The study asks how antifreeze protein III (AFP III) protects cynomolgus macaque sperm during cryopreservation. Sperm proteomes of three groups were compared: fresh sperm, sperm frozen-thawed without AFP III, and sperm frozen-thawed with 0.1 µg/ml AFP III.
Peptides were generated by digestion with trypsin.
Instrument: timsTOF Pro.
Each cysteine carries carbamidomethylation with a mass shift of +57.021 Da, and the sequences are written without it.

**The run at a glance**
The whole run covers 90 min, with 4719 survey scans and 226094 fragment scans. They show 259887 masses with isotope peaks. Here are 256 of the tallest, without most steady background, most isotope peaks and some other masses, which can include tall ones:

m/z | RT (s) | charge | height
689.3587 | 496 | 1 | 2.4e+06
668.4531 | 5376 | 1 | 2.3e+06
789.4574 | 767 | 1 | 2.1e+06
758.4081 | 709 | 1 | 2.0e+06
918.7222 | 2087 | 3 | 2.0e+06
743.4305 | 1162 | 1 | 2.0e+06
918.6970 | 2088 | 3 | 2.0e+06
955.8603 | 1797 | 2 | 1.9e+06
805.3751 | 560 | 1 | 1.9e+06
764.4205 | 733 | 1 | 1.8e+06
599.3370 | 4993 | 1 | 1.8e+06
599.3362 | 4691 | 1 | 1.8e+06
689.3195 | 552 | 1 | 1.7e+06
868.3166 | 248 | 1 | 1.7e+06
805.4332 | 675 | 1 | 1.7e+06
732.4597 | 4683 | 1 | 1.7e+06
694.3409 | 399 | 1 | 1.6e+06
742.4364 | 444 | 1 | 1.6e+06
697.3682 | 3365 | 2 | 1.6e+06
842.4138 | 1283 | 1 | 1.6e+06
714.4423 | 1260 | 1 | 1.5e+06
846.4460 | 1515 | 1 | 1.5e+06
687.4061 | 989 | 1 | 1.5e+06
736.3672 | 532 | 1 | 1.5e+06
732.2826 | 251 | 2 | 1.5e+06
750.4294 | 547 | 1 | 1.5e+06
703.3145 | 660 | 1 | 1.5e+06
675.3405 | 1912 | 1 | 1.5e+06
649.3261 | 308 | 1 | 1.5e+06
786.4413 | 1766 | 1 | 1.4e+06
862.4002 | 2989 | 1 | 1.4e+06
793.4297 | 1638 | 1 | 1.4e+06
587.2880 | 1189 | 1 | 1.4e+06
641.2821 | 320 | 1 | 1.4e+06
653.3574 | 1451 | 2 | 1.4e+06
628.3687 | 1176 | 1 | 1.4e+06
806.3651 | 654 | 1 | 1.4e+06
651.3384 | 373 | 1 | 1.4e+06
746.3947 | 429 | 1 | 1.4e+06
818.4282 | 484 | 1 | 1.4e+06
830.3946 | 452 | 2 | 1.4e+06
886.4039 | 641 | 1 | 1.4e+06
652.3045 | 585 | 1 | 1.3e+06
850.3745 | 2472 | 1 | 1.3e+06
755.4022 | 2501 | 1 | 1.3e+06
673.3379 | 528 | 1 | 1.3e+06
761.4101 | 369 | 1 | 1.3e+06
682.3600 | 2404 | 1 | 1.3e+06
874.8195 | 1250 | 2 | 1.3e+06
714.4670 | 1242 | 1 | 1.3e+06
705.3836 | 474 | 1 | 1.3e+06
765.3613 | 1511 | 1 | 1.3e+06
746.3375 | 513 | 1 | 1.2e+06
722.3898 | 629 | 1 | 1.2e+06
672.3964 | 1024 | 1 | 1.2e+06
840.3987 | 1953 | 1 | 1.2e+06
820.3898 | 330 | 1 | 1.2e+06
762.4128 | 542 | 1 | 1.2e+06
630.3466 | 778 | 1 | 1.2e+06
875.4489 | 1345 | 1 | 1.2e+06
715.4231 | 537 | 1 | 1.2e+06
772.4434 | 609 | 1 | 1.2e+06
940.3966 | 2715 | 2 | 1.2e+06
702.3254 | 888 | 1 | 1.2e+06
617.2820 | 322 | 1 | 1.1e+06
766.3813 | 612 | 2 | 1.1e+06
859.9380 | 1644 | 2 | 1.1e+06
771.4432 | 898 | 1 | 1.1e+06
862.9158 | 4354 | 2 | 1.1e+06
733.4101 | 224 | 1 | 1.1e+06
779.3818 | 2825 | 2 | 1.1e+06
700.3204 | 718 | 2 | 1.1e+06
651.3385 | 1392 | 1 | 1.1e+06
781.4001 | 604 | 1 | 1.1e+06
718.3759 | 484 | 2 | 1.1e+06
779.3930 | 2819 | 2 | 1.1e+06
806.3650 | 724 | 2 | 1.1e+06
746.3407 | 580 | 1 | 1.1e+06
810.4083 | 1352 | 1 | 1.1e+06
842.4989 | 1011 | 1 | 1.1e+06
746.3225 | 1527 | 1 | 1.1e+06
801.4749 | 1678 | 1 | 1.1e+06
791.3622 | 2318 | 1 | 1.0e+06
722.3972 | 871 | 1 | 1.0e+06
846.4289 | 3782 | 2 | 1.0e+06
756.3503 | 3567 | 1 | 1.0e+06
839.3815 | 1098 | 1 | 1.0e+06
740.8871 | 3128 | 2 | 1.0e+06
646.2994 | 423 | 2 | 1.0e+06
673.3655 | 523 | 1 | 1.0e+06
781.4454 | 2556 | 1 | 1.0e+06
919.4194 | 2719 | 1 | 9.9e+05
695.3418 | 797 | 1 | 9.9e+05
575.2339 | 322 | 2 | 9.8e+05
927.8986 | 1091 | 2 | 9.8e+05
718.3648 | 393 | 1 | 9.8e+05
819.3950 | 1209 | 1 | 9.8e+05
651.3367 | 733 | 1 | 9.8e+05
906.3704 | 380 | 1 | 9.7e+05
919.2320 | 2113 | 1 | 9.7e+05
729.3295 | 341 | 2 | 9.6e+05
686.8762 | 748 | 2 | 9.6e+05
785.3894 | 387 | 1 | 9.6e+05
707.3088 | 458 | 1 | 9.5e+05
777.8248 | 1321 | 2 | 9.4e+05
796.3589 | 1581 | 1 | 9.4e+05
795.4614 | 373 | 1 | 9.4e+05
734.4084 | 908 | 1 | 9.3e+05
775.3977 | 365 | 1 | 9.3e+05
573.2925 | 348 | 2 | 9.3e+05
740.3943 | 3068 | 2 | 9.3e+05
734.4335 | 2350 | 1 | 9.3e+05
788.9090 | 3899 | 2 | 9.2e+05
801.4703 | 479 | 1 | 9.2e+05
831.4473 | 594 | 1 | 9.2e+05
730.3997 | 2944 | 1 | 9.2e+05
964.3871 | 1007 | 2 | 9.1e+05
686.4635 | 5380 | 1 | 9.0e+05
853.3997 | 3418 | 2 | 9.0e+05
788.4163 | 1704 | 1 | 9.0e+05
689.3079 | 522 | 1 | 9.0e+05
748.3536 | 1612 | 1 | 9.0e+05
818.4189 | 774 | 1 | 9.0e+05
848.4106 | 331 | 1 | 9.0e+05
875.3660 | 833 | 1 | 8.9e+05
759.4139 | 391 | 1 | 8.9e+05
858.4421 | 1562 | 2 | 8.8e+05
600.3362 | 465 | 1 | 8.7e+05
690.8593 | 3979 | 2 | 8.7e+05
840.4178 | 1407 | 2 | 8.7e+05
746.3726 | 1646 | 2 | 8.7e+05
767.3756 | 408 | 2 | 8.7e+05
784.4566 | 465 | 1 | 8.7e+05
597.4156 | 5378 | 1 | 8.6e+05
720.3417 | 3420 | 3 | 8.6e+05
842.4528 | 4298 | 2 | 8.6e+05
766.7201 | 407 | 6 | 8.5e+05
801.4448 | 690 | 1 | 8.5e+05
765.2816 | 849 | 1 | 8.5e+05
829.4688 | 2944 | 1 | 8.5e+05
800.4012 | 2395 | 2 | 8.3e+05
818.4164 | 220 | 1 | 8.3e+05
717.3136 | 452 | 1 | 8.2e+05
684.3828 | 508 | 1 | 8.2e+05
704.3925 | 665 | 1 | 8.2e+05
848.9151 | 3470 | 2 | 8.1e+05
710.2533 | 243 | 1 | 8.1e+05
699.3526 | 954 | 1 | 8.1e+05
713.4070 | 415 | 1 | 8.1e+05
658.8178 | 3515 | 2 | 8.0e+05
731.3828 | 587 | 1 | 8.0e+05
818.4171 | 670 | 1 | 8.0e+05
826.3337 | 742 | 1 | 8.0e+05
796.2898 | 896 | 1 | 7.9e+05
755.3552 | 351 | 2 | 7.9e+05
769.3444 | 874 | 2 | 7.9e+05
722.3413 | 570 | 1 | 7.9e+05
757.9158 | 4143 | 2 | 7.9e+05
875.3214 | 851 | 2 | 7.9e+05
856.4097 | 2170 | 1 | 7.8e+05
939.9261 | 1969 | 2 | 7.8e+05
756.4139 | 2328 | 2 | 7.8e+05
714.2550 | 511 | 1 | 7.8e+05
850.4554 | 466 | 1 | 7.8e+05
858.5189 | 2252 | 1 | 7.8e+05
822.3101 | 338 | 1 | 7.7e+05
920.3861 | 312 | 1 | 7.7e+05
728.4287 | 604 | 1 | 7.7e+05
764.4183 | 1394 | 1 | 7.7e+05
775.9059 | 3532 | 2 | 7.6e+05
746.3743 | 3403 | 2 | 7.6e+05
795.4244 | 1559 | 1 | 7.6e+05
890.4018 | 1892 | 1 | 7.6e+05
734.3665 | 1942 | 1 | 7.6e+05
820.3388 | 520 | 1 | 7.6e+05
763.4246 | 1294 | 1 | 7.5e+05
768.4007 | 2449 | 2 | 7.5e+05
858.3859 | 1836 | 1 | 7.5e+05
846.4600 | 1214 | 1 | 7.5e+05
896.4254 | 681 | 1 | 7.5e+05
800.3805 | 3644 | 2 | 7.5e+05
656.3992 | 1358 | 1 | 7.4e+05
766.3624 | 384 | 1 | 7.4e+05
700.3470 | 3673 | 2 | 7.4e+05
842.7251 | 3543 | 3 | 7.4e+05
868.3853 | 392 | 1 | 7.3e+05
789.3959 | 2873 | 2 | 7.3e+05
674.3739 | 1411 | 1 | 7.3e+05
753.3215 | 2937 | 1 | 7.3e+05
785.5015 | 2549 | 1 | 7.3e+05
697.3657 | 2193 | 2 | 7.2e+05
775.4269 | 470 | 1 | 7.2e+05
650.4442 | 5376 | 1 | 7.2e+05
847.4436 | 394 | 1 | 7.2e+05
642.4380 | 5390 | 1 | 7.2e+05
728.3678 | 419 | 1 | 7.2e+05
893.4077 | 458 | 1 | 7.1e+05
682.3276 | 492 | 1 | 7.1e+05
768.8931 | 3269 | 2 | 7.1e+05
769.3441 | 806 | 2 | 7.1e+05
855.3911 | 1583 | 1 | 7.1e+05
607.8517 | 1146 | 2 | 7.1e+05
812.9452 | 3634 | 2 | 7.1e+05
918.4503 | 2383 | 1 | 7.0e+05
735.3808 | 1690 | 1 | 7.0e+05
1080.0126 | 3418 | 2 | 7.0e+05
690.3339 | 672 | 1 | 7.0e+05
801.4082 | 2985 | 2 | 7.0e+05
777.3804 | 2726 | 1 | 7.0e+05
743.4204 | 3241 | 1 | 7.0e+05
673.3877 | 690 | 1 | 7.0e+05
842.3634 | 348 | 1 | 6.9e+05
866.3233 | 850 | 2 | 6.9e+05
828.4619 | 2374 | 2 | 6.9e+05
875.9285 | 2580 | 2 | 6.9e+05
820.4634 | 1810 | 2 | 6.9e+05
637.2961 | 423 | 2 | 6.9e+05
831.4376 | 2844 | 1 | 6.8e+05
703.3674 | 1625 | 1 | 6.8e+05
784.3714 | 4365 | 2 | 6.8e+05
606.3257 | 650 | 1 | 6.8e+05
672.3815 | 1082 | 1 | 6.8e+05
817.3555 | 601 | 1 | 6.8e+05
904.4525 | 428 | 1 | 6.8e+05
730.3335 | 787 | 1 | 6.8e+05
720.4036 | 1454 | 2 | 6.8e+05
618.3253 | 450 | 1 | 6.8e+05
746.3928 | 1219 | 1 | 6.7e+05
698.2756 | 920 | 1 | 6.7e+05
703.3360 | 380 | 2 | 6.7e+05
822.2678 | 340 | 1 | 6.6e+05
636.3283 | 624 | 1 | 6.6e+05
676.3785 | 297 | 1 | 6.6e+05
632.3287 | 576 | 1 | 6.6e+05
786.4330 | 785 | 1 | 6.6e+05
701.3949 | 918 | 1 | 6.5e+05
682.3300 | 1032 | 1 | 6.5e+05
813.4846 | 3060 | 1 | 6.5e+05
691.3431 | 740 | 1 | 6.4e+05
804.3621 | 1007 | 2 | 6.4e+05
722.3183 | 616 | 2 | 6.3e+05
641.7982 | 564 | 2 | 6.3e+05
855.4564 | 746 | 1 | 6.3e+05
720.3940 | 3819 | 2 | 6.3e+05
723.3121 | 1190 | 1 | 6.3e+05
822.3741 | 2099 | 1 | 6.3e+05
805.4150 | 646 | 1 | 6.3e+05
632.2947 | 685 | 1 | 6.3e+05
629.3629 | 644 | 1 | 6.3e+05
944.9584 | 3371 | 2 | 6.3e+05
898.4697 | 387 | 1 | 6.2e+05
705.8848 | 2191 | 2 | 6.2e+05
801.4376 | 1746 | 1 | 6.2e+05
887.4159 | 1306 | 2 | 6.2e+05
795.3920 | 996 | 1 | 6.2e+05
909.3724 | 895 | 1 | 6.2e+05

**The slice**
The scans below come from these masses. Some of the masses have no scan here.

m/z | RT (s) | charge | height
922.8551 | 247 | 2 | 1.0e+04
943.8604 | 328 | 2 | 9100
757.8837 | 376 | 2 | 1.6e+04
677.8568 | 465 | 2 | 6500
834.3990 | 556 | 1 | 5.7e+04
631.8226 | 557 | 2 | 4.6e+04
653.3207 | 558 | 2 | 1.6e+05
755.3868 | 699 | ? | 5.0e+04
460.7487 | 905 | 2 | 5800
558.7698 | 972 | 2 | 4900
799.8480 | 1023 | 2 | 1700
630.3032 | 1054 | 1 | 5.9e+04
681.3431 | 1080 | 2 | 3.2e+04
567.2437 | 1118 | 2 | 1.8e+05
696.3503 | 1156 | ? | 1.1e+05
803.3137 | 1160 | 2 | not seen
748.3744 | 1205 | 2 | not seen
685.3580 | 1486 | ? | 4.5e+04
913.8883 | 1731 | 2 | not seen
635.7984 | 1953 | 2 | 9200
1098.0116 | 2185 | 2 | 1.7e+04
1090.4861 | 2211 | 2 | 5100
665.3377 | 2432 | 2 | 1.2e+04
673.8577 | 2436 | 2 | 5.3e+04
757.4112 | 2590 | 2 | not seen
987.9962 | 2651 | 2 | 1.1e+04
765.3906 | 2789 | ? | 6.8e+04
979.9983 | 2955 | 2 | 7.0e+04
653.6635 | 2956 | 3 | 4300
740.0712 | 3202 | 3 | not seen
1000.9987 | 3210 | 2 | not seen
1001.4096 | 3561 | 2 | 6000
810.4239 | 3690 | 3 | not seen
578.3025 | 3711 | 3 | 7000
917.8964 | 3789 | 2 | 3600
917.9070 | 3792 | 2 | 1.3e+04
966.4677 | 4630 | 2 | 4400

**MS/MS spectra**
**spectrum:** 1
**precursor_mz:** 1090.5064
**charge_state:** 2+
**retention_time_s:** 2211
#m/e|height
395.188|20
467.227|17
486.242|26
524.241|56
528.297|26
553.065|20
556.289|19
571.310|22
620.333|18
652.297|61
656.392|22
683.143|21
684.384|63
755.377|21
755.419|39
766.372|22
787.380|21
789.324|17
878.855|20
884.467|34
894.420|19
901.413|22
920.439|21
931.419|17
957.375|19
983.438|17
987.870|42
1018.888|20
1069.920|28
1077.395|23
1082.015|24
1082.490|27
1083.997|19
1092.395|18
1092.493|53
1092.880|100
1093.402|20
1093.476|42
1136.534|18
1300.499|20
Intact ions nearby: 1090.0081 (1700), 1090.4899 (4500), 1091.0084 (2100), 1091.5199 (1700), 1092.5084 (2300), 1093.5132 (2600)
Top hit: unassigned

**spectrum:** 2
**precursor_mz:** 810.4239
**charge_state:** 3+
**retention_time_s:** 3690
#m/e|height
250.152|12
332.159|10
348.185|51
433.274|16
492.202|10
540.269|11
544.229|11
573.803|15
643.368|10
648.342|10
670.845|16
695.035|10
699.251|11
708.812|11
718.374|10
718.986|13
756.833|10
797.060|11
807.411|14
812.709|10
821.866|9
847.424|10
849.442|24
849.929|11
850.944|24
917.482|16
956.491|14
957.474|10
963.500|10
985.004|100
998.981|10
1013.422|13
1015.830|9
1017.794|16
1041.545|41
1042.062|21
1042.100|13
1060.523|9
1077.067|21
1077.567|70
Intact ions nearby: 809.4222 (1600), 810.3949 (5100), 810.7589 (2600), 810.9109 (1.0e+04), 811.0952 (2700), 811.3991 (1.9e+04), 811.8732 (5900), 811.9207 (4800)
Top hit: IYAIGDVVEGRPELTPTAIMAGR (fairly confident)
Fragment assignments: 985.004 -> y19(2+) | 348.185 -> b3 | 1041.545 -> y20(2+) | 849.442 -> y16(2+) | 1077.067 -> y21(2+) | 917.482 -> y9 | 807.411 -> b15(2+) | 956.491 -> y18(2+) | 718.374 -> y21(3+) | 847.424 -> b16-NH3(2+)

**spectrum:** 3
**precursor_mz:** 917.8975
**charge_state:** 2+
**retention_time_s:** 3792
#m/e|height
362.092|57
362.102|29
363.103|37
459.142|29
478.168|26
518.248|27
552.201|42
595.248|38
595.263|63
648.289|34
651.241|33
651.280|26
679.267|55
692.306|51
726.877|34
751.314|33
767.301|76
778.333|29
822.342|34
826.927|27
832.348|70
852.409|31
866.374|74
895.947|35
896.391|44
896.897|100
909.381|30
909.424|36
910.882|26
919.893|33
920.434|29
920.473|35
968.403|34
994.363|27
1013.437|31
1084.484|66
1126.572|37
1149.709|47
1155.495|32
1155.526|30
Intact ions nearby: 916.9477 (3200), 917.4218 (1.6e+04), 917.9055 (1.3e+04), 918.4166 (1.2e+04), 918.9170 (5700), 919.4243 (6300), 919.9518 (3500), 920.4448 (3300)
Top hit: GVM(+15.99)DNFAAFVEKCCK(+43.01) (doubtful); else GVM(+15.99)DNFAAFVEK(+43.01)CCK (doubtful)
Fragment assignments (top candidate): 767.301 -> y5 | 866.374 -> y6 | 1084.484 -> y8 | 822.342 -> b8 | 751.314 -> b7 | 1013.437 -> y7 | 909.381 -> precursor-NH3(2+) | 1155.526 -> y9

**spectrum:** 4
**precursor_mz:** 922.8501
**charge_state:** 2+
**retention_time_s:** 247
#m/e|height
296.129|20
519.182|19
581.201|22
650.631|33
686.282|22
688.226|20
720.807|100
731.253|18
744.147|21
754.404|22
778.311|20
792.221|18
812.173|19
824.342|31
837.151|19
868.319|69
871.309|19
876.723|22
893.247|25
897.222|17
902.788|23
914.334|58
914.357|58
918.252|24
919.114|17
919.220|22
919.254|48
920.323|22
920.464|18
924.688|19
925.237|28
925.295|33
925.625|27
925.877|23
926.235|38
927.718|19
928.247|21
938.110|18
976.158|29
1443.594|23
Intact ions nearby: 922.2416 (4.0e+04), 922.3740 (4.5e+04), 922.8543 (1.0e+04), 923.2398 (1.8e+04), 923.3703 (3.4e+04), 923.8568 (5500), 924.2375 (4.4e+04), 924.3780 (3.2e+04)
Top hit: CEDPCEGEN(+0.98)KHSEPR (doubtful)
Fragment assignments: 720.807 -> y12(2+) | 914.357 -> precursor-NH3(2+) | 778.311 -> y13(2+)

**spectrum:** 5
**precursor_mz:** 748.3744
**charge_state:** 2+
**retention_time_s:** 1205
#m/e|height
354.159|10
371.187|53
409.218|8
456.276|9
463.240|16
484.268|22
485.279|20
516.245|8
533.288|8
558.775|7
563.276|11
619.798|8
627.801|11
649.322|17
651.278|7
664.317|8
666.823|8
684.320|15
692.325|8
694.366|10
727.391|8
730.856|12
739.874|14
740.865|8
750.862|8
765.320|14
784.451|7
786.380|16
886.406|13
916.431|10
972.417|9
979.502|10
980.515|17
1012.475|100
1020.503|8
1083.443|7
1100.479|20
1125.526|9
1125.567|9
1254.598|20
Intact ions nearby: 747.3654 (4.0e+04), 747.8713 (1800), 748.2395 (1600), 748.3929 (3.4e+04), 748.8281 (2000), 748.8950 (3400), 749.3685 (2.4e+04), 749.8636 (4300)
Top hit: LQELPEHWTNTK (fairly confident)
Fragment assignments: 1012.475 -> y8 | 371.187 -> b3 | 484.268 -> b4 | 1254.598 -> y10 | 649.322 -> y5 | 786.380 -> y6 | 765.320 -> internal PEHWTN | 563.276 -> y9(2+) | 627.801 -> y10(2+) | 354.159 -> b3-NH3 | 456.276 -> a4 | 558.775 -> b9-H2O(2+) | 651.278 -> internal PEHWT

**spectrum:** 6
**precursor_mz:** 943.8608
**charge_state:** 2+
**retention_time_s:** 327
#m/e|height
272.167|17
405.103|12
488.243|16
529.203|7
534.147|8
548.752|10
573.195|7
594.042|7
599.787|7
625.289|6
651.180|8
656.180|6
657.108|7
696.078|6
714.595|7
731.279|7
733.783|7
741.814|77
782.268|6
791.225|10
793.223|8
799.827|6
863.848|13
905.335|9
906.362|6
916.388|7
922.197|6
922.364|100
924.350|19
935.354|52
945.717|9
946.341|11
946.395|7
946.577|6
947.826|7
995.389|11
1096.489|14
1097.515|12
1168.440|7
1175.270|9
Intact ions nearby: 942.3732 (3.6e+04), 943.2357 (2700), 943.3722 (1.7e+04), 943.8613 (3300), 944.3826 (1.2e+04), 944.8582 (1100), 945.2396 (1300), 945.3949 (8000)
Top hit: CEDPCEGENK(+43.01)HSEPR (doubtful)
Fragment assignments: 741.814 -> y12(2+) | 935.354 -> precursor-NH3(2+) | 272.167 -> y2 | 488.243 -> y4 | 863.848 -> y14(2+) | 405.103 -> b3 | 791.225 -> b6 | 548.752 -> y9(2+)

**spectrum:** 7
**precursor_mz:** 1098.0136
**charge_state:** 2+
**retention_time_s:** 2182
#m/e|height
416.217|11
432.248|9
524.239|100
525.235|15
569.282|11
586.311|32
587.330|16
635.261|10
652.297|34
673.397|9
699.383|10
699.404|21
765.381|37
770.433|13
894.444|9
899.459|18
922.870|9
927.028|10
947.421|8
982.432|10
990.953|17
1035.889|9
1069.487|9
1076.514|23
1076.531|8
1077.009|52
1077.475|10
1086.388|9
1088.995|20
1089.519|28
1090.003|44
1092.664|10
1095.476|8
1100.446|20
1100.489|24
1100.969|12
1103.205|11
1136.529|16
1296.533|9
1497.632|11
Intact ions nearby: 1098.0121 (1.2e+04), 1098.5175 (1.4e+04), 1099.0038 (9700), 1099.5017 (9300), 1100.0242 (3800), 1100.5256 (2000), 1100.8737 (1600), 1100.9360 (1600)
Top hit: ITEAK(+43.01)LAECQDQLQGYER (tentative)
Fragment assignments: 524.239 -> y4 | 765.381 -> y6 | 652.297 -> y5 | 586.311 -> b5 | 1089.519 -> precursor-NH3(2+) | 699.404 -> b6 | 1088.995 -> precursor-H2O(2+) | 899.459 -> b8 | 990.953 -> y16(2+) | 1136.529 -> y9 | 770.433 -> b7 | 569.282 -> b5-NH3 | 982.432 -> y16-NH3(2+) | 635.261 -> y5-NH3 | 1296.533 -> y10

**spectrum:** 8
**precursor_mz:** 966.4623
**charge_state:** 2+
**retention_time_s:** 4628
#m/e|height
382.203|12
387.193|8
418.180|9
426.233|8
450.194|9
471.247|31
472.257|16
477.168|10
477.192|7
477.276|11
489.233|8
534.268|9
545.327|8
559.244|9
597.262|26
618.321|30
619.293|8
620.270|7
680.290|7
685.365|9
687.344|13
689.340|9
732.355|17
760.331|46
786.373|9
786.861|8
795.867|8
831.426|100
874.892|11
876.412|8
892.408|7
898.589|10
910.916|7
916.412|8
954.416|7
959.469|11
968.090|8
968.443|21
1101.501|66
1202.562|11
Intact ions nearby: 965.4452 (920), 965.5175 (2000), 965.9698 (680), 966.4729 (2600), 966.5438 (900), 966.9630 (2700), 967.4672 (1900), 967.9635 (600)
Top hit: IAASQFNVPMLYFMGDK (fairly confident)
Fragment assignments: 831.426 -> b8 | 1101.501 -> y9 | 760.331 -> y6 | 471.247 -> b5 | 618.321 -> b6 | 597.262 -> y5 | 732.355 -> b7 | 450.194 -> y4 | 786.373 -> y13-H2O(2+) | 786.861 -> y13-NH3(2+)

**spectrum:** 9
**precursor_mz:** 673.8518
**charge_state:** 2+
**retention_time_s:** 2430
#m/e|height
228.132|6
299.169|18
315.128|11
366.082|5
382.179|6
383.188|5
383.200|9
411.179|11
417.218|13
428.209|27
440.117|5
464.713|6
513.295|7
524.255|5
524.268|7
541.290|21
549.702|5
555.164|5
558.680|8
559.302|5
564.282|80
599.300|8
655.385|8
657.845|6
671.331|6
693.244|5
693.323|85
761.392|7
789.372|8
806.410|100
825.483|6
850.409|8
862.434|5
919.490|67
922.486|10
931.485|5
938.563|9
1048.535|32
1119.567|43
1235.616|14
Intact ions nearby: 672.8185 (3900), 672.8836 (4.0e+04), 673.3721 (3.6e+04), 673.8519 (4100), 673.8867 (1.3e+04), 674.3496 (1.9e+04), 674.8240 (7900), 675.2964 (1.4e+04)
Top hit: INAELLEFQNR (confident)
Fragment assignments: 806.410 -> y6 | 693.323 -> y5 | 564.282 -> y4 | 919.490 -> y7 | 1119.567 -> y9 | 1048.535 -> y8 | 428.209 -> b4 | 541.290 -> b5 | 299.169 -> b3 | 417.218 -> y3 | 411.179 -> b4-NH3 | 315.128 -> internal NAE | 513.295 -> a5 | 524.268 -> b5-NH3 | 228.132 -> b2

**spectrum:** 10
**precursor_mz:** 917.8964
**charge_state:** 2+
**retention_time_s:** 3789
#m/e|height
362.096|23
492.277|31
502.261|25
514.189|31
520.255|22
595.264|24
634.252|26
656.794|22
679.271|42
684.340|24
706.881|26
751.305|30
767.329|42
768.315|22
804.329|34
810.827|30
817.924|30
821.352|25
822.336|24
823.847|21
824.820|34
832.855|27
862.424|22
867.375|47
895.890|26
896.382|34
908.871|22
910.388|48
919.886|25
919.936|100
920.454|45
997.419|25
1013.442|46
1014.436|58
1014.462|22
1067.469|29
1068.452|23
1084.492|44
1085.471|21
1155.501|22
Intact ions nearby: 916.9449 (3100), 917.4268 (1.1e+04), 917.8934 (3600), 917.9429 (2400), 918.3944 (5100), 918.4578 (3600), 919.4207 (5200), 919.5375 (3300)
Top hit: no confident match

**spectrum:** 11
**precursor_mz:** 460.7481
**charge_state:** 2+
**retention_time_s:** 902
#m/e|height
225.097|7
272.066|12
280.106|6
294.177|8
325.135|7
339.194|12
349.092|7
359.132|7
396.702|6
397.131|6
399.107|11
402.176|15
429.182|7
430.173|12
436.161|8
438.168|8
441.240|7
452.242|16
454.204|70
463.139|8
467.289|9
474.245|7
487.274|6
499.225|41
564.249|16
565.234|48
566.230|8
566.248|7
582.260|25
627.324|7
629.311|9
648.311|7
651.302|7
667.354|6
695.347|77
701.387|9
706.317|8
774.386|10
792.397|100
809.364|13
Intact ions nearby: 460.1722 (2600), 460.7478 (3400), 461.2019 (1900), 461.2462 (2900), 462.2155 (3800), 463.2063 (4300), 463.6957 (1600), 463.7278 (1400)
Top hit: KPIQCFK (confident)
Fragment assignments: 792.397 -> y6 | 695.347 -> y5 | 454.204 -> y3 | 565.234 -> y4-NH3 | 499.225 -> internal PIQC | 582.260 -> y4 | 564.249 -> y4-H2O | 452.242 -> precursor-NH3(2+) | 402.176 -> internal IQC | 774.386 -> b6 | 467.289 -> b4 | 294.177 -> y2 | 436.161 -> internal QCF | 627.324 -> b5 | 396.702 -> y6(2+)

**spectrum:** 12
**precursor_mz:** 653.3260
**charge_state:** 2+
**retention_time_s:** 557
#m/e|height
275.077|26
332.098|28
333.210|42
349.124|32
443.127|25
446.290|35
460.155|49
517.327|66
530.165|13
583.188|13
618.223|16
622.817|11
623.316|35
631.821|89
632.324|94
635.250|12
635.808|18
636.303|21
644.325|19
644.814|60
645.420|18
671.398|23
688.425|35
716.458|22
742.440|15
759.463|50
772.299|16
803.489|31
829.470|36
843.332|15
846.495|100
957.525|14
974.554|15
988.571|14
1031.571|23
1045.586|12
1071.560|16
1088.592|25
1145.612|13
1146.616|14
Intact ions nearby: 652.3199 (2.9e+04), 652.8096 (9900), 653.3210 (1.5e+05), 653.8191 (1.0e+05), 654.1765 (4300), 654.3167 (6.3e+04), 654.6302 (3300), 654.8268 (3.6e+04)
Top hit: CGGGQSAK(+43.01)ALSVK (fairly confident)
Fragment assignments: 846.495 -> y8 | 517.327 -> y5 | 644.814 -> precursor-NH3(2+) | 759.463 -> y7 | 460.155 -> b5 | 333.210 -> y3 | 829.470 -> y8-NH3 | 446.290 -> y4 | 688.425 -> y6 | 332.098 -> b4 | 275.077 -> b3 | 443.127 -> b5-NH3 | 1088.592 -> y11 | 1031.571 -> y10 | 671.398 -> y6-NH3 | 644.325 -> precursor-H2O(2+) | 618.223 -> b7 | 772.299 -> b8-NH3 | 1071.560 -> y11-NH3 | 974.554 -> y9 | 742.440 -> y7-NH3 | 843.332 -> b9-NH3 | 957.525 -> y9-NH3 | 1146.616 -> y12 iso1 | 1145.612 -> y12 | 530.165 -> b6-NH3

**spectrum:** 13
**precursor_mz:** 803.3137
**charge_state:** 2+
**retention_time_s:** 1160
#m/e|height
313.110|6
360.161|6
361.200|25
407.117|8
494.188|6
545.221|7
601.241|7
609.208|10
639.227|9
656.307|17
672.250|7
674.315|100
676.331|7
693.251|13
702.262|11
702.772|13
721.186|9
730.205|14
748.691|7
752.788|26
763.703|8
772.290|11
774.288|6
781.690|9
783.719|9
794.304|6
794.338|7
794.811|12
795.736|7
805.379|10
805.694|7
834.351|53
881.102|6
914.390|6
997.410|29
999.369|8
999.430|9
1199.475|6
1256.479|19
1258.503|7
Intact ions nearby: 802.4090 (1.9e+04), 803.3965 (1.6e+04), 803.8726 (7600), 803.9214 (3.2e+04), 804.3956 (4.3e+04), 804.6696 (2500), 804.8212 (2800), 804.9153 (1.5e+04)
Top hit: TTM(+15.99)GSDYCPSEWR (confident)
Fragment assignments: 674.315 -> y5 | 834.351 -> y6 | 997.410 -> y7 | 752.788 -> y12(2+) | 361.200 -> y2 | 1256.479 -> y10 | 656.307 -> y5-H2O | 693.251 -> y11-H2O(2+) | 794.811 -> precursor-NH3(2+) | 772.290 -> b7 | 702.262 -> y11(2+) | 609.208 -> b6 | 407.117 -> internal M(+15.99)GSD | 494.188 -> b5 | 794.304 -> precursor-H2O(2+) | 1199.475 -> y9

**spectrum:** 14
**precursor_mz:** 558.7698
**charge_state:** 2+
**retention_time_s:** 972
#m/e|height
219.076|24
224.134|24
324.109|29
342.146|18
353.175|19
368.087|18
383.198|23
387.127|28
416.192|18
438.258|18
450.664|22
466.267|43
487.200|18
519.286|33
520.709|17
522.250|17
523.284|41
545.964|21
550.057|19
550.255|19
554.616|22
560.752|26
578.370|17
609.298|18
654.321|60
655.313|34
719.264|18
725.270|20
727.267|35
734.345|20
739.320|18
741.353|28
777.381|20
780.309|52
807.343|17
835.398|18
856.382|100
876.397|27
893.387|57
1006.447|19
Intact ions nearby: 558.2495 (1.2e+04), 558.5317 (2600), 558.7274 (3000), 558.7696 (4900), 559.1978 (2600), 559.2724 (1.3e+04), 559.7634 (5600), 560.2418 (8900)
Top hit: no confident match

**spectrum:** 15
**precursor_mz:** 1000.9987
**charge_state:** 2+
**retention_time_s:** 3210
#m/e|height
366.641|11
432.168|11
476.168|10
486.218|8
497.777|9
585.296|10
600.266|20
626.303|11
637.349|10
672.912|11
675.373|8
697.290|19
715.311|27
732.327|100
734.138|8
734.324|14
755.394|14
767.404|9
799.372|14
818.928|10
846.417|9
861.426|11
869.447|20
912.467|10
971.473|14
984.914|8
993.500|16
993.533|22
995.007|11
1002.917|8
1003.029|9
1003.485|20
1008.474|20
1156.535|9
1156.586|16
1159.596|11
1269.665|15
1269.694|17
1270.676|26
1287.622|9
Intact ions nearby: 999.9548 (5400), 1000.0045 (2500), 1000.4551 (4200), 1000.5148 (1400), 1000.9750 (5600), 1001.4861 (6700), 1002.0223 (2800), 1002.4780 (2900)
Top hit: VSTHVIENIYLPAAQTMN (fairly confident)
Fragment assignments: 732.327 -> y7 | 715.311 -> y7-NH3 | 993.533 -> b9 | 869.447 -> b16(2+) | 1008.474 -> y9 | 1269.694 -> b11 | 1156.586 -> b10 | 476.168 -> y4-NH3 | 818.928 -> b15(2+) | 637.349 -> b6

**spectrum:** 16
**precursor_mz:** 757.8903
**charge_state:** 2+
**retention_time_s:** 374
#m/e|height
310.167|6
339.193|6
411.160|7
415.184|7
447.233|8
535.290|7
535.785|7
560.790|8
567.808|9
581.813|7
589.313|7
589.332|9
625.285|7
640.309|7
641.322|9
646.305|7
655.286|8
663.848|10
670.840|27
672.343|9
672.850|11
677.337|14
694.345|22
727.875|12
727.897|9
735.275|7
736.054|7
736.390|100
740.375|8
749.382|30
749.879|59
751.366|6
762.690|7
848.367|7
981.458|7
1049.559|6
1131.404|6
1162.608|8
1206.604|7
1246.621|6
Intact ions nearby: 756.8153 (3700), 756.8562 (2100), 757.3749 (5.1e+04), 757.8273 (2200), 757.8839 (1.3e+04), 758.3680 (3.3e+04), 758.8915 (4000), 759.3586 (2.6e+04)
Top hit: no peptide assigned

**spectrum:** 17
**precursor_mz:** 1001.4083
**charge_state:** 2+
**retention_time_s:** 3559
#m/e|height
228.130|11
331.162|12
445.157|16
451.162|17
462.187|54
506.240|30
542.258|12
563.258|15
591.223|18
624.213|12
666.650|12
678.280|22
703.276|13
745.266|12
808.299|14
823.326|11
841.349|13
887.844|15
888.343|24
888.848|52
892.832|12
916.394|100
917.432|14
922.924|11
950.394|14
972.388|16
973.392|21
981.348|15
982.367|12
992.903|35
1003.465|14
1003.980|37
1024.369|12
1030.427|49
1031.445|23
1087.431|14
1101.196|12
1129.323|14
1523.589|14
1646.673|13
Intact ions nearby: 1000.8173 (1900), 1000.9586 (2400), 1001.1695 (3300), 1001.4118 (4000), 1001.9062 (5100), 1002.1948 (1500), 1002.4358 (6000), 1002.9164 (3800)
Top hit: NLMFGDYMNPDLEGDDR (confident)
Fragment assignments: 916.394 -> y8 | 462.187 -> y4 | 888.848 -> y15(2+) iso2 | 1030.427 -> y9 | 992.903 -> precursor-NH3(2+) | 506.240 -> b4 | 888.343 -> y15(2+) iso1 | 678.280 -> b6 | 591.223 -> y5 | 451.162 -> internal MFGD | 445.157 -> y4-NH3 | 972.388 -> b8 | 887.844 -> y15(2+) | 563.258 -> b5 | 1523.589 -> b13-NH3 | 841.349 -> b7 | 228.130 -> b2 | 823.326 -> b7-H2O

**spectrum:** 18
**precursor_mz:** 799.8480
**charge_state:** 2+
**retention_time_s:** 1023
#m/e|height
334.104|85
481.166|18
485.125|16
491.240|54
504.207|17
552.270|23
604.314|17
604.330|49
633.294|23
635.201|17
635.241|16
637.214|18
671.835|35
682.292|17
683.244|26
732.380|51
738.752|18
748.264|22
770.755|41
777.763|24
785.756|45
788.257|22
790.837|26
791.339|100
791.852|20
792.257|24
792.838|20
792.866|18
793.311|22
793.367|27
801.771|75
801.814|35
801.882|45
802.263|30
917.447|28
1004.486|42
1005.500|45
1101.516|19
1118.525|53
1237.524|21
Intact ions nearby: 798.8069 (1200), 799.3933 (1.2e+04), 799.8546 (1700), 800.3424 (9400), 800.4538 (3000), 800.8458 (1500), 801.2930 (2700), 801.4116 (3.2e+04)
Top hit: SMDFNSGQQIQSEK (fairly confident)
Fragment assignments: 791.339 -> precursor-NH3(2+) | 334.104 -> b3 | 491.240 -> y4 | 1118.525 -> y10 | 732.380 -> y6 | 604.330 -> y5 | 1004.486 -> y9 | 917.447 -> y8 | 790.837 -> precursor-H2O(2+) | 633.294 -> y11(2+) | 1101.516 -> y10-NH3 | 481.166 -> b4 | 682.292 -> y12-NH3(2+)

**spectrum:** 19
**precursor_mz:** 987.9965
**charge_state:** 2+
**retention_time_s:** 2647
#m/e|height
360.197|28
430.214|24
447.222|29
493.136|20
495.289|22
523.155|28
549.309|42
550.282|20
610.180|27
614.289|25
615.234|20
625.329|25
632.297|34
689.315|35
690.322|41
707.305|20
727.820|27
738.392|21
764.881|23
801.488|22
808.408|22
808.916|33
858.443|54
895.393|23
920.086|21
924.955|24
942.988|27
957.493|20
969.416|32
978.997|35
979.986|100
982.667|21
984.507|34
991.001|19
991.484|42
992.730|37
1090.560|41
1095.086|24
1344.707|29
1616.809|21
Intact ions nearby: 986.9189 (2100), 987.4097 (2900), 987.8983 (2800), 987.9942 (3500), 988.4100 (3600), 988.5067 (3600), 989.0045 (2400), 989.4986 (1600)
Top hit: M(+15.99)LVSGQGPVVENAQGLGFR (fairly confident)
Fragment assignments: 991.484 -> y9 | 549.309 -> y5 | 1090.560 -> y10 | 978.997 -> precursor-H2O(2+) | 689.315 -> b7 | 984.507 -> b10 | 632.297 -> b6 | 808.916 -> y16(2+) iso1 | 447.222 -> b4 | 360.197 -> b3 | 614.289 -> b6-H2O | 764.881 -> y15(2+) | 808.408 -> y16(2+)

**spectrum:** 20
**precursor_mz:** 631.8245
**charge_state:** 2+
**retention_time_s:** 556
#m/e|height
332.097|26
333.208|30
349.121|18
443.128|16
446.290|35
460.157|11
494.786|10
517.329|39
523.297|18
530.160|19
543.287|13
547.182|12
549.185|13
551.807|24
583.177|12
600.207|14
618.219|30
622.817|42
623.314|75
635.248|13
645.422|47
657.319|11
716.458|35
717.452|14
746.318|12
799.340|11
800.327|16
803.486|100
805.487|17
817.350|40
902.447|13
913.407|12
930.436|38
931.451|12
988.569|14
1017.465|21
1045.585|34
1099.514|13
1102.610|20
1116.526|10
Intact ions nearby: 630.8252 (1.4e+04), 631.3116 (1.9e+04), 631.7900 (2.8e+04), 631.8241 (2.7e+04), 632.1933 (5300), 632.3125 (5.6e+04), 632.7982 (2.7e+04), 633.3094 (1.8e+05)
Compared with scan 12, this peptide measures about 43.00 Da lighter. Shared peaks include scan 12's b4, b5, b7, y3, y4 and y5. Shifted by that mass: scan 12's y6 to 645.422, y7 to 716.458, y8 to 803.486, y10 to 988.569, y11 to 1045.585.
Top hit: CGGGQSAKALSVK (confident)
Fragment assignments: 803.486 -> y8 | 623.314 -> precursor-NH3(2+) | 645.422 -> y6 | 622.817 -> precursor-H2O(2+) | 817.350 -> b9 | 517.329 -> y5 | 930.436 -> b10 | 716.458 -> y7 | 446.290 -> y4 | 1045.585 -> y11 | 333.208 -> y3 | 618.219 -> b7 | 332.097 -> b4 | 551.807 -> y12(2+) | 1017.465 -> b11 | 1102.610 -> y12 | 530.160 -> b6-NH3 | 523.297 -> y11(2+) | 443.128 -> b5-NH3 | 800.327 -> b9-NH3 | 988.569 -> y10 | 600.207 -> b7-H2O | 543.287 -> y12-NH3(2+) | 1099.514 -> b12-NH3 | 913.407 -> b10-NH3 | 746.318 -> b8 | 547.182 -> b6 | 799.340 -> b9-H2O | 460.157 -> b5 | 1116.526 -> b12 | 494.786 -> y10(2+)

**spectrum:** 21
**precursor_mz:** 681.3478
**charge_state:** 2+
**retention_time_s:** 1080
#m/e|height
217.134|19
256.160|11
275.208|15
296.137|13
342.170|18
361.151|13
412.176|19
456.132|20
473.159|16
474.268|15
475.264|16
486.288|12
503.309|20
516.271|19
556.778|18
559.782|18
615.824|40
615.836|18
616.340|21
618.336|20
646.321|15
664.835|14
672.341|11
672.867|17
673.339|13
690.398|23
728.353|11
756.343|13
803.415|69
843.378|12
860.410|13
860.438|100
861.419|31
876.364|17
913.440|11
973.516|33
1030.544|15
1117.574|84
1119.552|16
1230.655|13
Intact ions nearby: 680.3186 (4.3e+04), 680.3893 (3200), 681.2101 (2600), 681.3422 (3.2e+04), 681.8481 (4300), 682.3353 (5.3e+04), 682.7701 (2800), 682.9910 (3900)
Top hit: MLSGIGNADDLKK (confident)
Fragment assignments: 860.438 -> y8 | 1117.574 -> y11 | 803.415 -> y7 | 973.516 -> y9 | 616.340 -> y12(2+) iso1 | 618.336 -> y5 | 503.309 -> y4 | 217.134 -> a2 | 615.836 -> y12(2+) | 1030.544 -> y10 | 275.208 -> y2 | 1230.655 -> y12 | 673.339 -> b7 | 486.288 -> y4-NH3 | 672.341 -> precursor-H2O(2+)

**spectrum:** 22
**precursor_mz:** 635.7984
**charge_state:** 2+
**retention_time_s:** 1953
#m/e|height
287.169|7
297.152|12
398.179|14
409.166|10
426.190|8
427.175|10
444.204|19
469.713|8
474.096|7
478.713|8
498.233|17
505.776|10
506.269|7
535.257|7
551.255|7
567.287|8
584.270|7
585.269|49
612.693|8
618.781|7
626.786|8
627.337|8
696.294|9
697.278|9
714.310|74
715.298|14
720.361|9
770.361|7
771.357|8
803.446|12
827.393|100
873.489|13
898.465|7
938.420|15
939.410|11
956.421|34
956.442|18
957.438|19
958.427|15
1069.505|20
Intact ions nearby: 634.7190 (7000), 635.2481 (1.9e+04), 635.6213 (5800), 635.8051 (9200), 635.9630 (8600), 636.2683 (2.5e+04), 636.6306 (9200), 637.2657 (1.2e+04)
Top hit: NSLELESHADR (confident)
Fragment assignments: 827.393 -> y7 | 714.310 -> y6 | 585.269 -> y5 | 1069.505 -> y9 | 444.204 -> b4 | 957.438 -> y8 iso1 | 956.442 -> y8 | 498.233 -> y4 | 938.420 -> y8-H2O | 297.152 -> b3-H2O | 939.410 -> y8-NH3 | 427.175 -> b4-NH3 | 697.278 -> y6-NH3 | 696.294 -> y6-H2O | 469.713 -> y8-H2O(2+) | 426.190 -> b4-H2O | 626.786 -> precursor-H2O(2+) | 287.169 -> a3 | 535.257 -> y9(2+)

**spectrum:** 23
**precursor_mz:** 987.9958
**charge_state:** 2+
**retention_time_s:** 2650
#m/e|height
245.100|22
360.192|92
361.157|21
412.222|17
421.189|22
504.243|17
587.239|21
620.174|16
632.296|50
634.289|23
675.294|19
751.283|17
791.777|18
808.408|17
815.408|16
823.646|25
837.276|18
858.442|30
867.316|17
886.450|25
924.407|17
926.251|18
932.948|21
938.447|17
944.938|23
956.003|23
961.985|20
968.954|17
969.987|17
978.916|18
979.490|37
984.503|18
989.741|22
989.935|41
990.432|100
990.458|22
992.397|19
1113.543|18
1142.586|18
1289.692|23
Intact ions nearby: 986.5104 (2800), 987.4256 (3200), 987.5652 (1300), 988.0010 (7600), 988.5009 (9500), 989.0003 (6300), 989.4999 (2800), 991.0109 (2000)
The same precursor as scan 19 and at about the same time. Shared peaks include scan 19's b3, b6, b10 and y16(2+).
Top hit: M(+15.99)LVSGQGPVVENAQGLGFR (fairly confident)
Fragment assignments: 360.192 -> b3 | 632.296 -> b6 | 979.490 -> precursor-NH3(2+) | 984.503 -> b10 | 1113.543 -> b11 | 504.243 -> b5 | 808.408 -> y16(2+)

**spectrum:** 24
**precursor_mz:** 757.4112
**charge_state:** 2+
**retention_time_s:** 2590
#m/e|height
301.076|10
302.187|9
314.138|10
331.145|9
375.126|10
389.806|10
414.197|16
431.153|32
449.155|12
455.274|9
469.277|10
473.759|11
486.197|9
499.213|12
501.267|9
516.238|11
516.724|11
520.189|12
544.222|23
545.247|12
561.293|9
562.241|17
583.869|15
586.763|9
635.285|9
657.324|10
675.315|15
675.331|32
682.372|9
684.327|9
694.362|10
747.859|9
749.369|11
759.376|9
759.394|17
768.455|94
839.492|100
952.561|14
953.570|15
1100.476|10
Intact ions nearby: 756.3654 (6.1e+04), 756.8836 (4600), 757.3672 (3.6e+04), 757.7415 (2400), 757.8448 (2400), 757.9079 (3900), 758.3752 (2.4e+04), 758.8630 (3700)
Top hit: SEMTLLAPEIKPGK (tentative)
Fragment assignments: 839.492 -> y8 | 768.455 -> y7 | 431.153 -> b4-H2O | 675.331 -> b6 | 583.869 -> y11(2+) | 657.324 -> b6-H2O

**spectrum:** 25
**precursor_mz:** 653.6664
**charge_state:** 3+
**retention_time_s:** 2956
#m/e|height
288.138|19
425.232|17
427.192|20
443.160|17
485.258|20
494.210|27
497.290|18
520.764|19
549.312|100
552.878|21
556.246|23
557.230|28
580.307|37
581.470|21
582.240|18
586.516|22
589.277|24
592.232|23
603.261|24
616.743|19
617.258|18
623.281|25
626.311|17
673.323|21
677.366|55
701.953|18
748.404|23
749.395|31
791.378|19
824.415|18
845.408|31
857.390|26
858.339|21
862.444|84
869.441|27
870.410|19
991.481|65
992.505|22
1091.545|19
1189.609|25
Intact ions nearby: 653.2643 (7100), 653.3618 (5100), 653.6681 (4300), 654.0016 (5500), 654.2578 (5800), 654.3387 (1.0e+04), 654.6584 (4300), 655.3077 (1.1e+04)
Against scan 19, this peptide measures about 16.00 Da lighter. The peaks in common include scan 19's y5 and y9. Shifted by that mass: that scan's b7 to 673.323.
Top hit: MLVSGQGPVVENAQGLGFR (fairly confident)
Fragment assignments: 549.312 -> y5 | 862.444 -> y8 | 991.481 -> y9 | 677.366 -> y6 | 845.408 -> y8-NH3 | 869.441 -> b9 | 1189.609 -> y11 | 748.404 -> y7 | 673.323 -> b7 | 425.232 -> internal PVVE

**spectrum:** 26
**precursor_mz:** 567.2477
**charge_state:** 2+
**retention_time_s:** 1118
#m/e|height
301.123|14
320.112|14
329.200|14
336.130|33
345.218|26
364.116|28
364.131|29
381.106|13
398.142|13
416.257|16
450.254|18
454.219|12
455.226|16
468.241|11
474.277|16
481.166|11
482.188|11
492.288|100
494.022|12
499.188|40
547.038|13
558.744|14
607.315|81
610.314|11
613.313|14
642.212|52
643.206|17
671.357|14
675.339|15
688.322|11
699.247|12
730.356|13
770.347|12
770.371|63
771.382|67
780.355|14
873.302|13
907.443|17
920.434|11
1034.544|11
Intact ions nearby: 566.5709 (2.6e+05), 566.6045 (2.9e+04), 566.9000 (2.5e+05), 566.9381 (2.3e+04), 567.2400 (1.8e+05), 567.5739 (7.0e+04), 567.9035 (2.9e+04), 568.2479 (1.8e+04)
Top hit: (-17.03)-QDHYDFGLR (confident)
Fragment assignments: 492.288 -> y4 | 607.315 -> y5 | 770.371 -> y6 | 642.212 -> b5 | 336.130 -> a3 | 364.131 -> b3 | 345.218 -> y3 | 907.443 -> y7 | 474.277 -> y4-H2O | 558.744 -> precursor-NH3(2+) | 454.219 -> y7(2+)

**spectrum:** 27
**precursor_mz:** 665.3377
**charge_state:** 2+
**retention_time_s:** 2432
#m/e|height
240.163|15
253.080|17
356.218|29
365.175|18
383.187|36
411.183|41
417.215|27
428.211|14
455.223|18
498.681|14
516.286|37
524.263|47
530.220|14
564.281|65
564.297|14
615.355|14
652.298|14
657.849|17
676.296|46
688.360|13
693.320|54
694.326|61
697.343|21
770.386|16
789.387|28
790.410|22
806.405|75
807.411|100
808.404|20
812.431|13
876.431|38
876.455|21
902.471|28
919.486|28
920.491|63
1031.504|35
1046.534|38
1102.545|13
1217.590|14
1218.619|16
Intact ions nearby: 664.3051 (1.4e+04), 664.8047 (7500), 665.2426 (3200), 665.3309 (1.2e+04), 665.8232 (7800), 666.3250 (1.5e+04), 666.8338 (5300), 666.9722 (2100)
Top hit: unknown

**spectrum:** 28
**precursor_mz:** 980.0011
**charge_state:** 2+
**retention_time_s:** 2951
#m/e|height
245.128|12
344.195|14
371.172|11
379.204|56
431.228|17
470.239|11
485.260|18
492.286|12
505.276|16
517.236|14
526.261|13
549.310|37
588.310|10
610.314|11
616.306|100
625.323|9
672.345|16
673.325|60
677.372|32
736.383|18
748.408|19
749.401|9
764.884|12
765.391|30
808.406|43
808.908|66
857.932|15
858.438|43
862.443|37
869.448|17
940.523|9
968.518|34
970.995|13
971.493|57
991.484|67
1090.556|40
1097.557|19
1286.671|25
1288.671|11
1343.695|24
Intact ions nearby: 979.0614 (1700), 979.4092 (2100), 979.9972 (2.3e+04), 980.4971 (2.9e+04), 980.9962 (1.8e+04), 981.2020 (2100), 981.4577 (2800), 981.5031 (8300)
Same neutral mass as scan 25, in a different charge state and at about the same time. Recurring here: that scan's b7, b9, y5, y6, y7, y8 and y9.
Top hit: MLVSGQGPVVENAQGLGFR (confident)
Fragment assignments: 616.306 -> b6 | 991.484 -> y9 | 808.908 -> y16(2+) iso1 | 673.325 -> b7 | 971.493 -> precursor-NH3(2+) | 379.204 -> y3 | 808.406 -> y16(2+) | 1090.556 -> y10 | 549.310 -> y5 | 862.443 -> y8 | 968.518 -> b10 | 677.372 -> y6 | 1286.671 -> y12 | 1343.695 -> y13 | 1097.557 -> b11 | 748.408 -> y7 | 736.383 -> y14(2+) | 431.228 -> b4 | 869.448 -> b9 | 672.345 -> y13(2+) | 857.932 -> y17(2+) | 344.195 -> b3 | 970.995 -> precursor-H2O(2+) | 245.128 -> b2 | 764.884 -> y15(2+) | 492.286 -> y4 | 610.314 -> internal PVVENA | 470.239 -> b5-H2O | 588.310 -> a6 | 940.523 -> a10

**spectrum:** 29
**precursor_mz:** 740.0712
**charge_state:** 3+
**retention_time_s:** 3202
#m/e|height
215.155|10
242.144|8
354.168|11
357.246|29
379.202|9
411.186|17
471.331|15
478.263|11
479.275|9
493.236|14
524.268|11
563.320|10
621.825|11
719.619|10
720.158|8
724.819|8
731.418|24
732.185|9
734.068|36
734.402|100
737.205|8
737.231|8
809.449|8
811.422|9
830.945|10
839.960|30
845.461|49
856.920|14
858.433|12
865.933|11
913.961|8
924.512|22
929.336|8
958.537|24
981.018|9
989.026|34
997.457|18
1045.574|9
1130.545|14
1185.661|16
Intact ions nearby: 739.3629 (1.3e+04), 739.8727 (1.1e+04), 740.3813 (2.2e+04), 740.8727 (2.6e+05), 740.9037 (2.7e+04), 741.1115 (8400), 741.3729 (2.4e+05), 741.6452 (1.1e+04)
Top hit: QLEGINQHINLLNSSSIPLK (fairly confident)
Fragment assignments: 734.402 -> precursor-NH3(3+) | 845.461 -> y8 | 734.068 -> precursor-H2O(3+) | 989.026 -> y18(2+) | 357.246 -> y3 | 958.537 -> y9 | 731.418 -> y7 | 924.512 -> y17(2+) | 411.186 -> b4-NH3 | 1185.661 -> y11 | 1130.545 -> b10-NH3 | 621.825 -> b11-H2O(2+) | 865.933 -> b16-H2O(2+) | 354.168 -> b3-NH3 | 524.268 -> b5-NH3 | 830.945 -> y15-NH3(2+) | 1045.574 -> y19(2+) | 379.202 -> internal QHI | 242.144 -> b2

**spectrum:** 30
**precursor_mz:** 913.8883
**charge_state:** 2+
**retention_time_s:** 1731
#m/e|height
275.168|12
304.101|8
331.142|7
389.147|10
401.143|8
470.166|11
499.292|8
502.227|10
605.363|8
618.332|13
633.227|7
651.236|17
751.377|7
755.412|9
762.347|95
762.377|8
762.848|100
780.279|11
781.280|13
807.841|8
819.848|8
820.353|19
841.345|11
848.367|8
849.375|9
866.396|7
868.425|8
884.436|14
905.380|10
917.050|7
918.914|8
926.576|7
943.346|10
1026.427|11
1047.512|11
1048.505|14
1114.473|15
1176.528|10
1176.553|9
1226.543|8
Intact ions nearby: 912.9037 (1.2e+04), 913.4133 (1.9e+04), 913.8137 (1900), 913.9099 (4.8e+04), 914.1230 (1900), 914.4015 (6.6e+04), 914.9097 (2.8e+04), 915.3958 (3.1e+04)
Top hit: MGDPSYEYEHTELQK (confident)
Fragment assignments: 762.848 -> y12(2+) iso1 | 762.347 -> y12(2+) | 651.236 -> b6 | 884.436 -> y7 | 618.332 -> y5 | 275.168 -> y2 | 780.279 -> b7 | 470.166 -> b5-H2O | 1047.512 -> y8 | 943.346 -> b8 | 905.380 -> precursor-NH3(2+) | 755.412 -> y6 | 1176.553 -> y9 | 401.143 -> b4 | 499.292 -> y4-H2O | 819.848 -> y13(2+) | 304.101 -> b3 | 848.367 -> y14(2+) | 633.227 -> b6-H2O

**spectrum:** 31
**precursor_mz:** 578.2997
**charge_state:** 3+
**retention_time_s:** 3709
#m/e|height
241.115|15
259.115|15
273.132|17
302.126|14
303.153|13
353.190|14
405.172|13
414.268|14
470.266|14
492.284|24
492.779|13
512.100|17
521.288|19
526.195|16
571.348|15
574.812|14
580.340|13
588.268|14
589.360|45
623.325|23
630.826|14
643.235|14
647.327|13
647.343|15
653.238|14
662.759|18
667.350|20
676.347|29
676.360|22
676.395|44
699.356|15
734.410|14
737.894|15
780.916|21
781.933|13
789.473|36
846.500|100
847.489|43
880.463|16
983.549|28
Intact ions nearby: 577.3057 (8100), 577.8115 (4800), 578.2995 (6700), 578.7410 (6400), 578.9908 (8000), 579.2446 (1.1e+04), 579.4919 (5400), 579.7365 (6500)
Top hit: DGPLGFYHGLSSTLLR (fairly confident)
Fragment assignments: 846.500 -> y8 | 589.360 -> y5 | 676.395 -> y6 | 789.473 -> y7 | 983.549 -> y9 | 492.284 -> y9(2+) | 780.916 -> y14(2+) | 667.350 -> y12-NH3(2+) | 571.348 -> y5-H2O | 647.343 -> y11(2+)

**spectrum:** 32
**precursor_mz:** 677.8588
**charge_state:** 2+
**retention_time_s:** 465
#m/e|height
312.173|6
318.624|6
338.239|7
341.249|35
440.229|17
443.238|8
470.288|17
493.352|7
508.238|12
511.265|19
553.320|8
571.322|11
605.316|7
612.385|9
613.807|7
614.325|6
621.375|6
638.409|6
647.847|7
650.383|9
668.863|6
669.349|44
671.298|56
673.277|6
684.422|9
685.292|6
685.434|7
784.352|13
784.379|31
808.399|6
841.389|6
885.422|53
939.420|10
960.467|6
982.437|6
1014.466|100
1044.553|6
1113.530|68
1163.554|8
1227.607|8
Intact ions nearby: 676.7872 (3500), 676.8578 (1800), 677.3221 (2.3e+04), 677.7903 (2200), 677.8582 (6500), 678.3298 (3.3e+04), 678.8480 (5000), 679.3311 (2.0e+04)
Top hit: KLVETLCAAGHR (confident)
Fragment assignments: 1014.466 -> y9 | 1113.530 -> y10 | 671.298 -> y6 | 885.422 -> y8 | 669.349 -> precursor-NH3(2+) | 341.249 -> b3 | 784.379 -> y7 | 511.265 -> y5 | 440.229 -> y4 | 470.288 -> b4 | 684.422 -> b6 | 553.320 -> b5-H2O | 1163.554 -> b11-NH3 | 613.807 -> y11(2+) | 312.173 -> y2

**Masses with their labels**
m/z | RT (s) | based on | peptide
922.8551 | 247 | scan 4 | CEDPCEGEN(+0.98)KHSEPR (only a guess)
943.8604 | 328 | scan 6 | CEDPCEGENK(+43.01)HSEPR (only a guess)
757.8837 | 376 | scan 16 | unassigned
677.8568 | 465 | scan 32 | KLVETLCAAGHR
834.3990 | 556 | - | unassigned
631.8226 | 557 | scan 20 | CGGGQSAKALSVK
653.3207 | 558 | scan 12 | CGGGQSAK(+43.01)ALSVK
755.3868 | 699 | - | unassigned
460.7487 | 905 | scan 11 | KPIQCFK
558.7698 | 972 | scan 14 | unassigned
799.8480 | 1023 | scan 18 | SMDFNSGQQIQSEK
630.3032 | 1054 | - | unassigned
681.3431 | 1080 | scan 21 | MLSGIGNADDLKK
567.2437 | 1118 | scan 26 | (-17.03)-QDHYDFGLR
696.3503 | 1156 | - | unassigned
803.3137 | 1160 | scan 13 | TTM(+15.99)GSDYCPSEWR
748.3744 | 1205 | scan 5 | LQELPEHWTNTK
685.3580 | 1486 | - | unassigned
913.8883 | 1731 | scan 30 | MGDPSYEYEHTELQK
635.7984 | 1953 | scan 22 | NSLELESHADR
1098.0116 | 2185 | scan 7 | ITEAK(+43.01)LAECQDQLQGYER (only a guess)
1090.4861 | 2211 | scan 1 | unassigned
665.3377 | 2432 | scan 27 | unassigned
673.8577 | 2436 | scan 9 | INAELLEFQNR
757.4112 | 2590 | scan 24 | SEMTLLAPEIKPGK (only a guess)
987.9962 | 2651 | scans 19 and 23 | M(+15.99)LVSGQGPVVENAQGLGFR
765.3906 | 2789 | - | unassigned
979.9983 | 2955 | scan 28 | MLVSGQGPVVENAQGLGFR
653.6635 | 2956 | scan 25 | MLVSGQGPVVENAQGLGFR
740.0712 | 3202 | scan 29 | QLEGINQHINLLNSSSIPLK
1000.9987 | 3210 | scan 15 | VSTHVIENIYLPAAQTMN
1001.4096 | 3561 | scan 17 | NLMFGDYMNPDLEGDDR
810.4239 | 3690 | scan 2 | IYAIGDVVEGRPELTPTAIMAGR
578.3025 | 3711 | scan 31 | DGPLGFYHGLSSTLLR
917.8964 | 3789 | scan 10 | unassigned
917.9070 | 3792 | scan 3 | GVM(+15.99)DNFAAFVEKCCK(+43.01) (only a guess)
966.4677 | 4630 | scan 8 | IAASQFNVPMLYFMGDK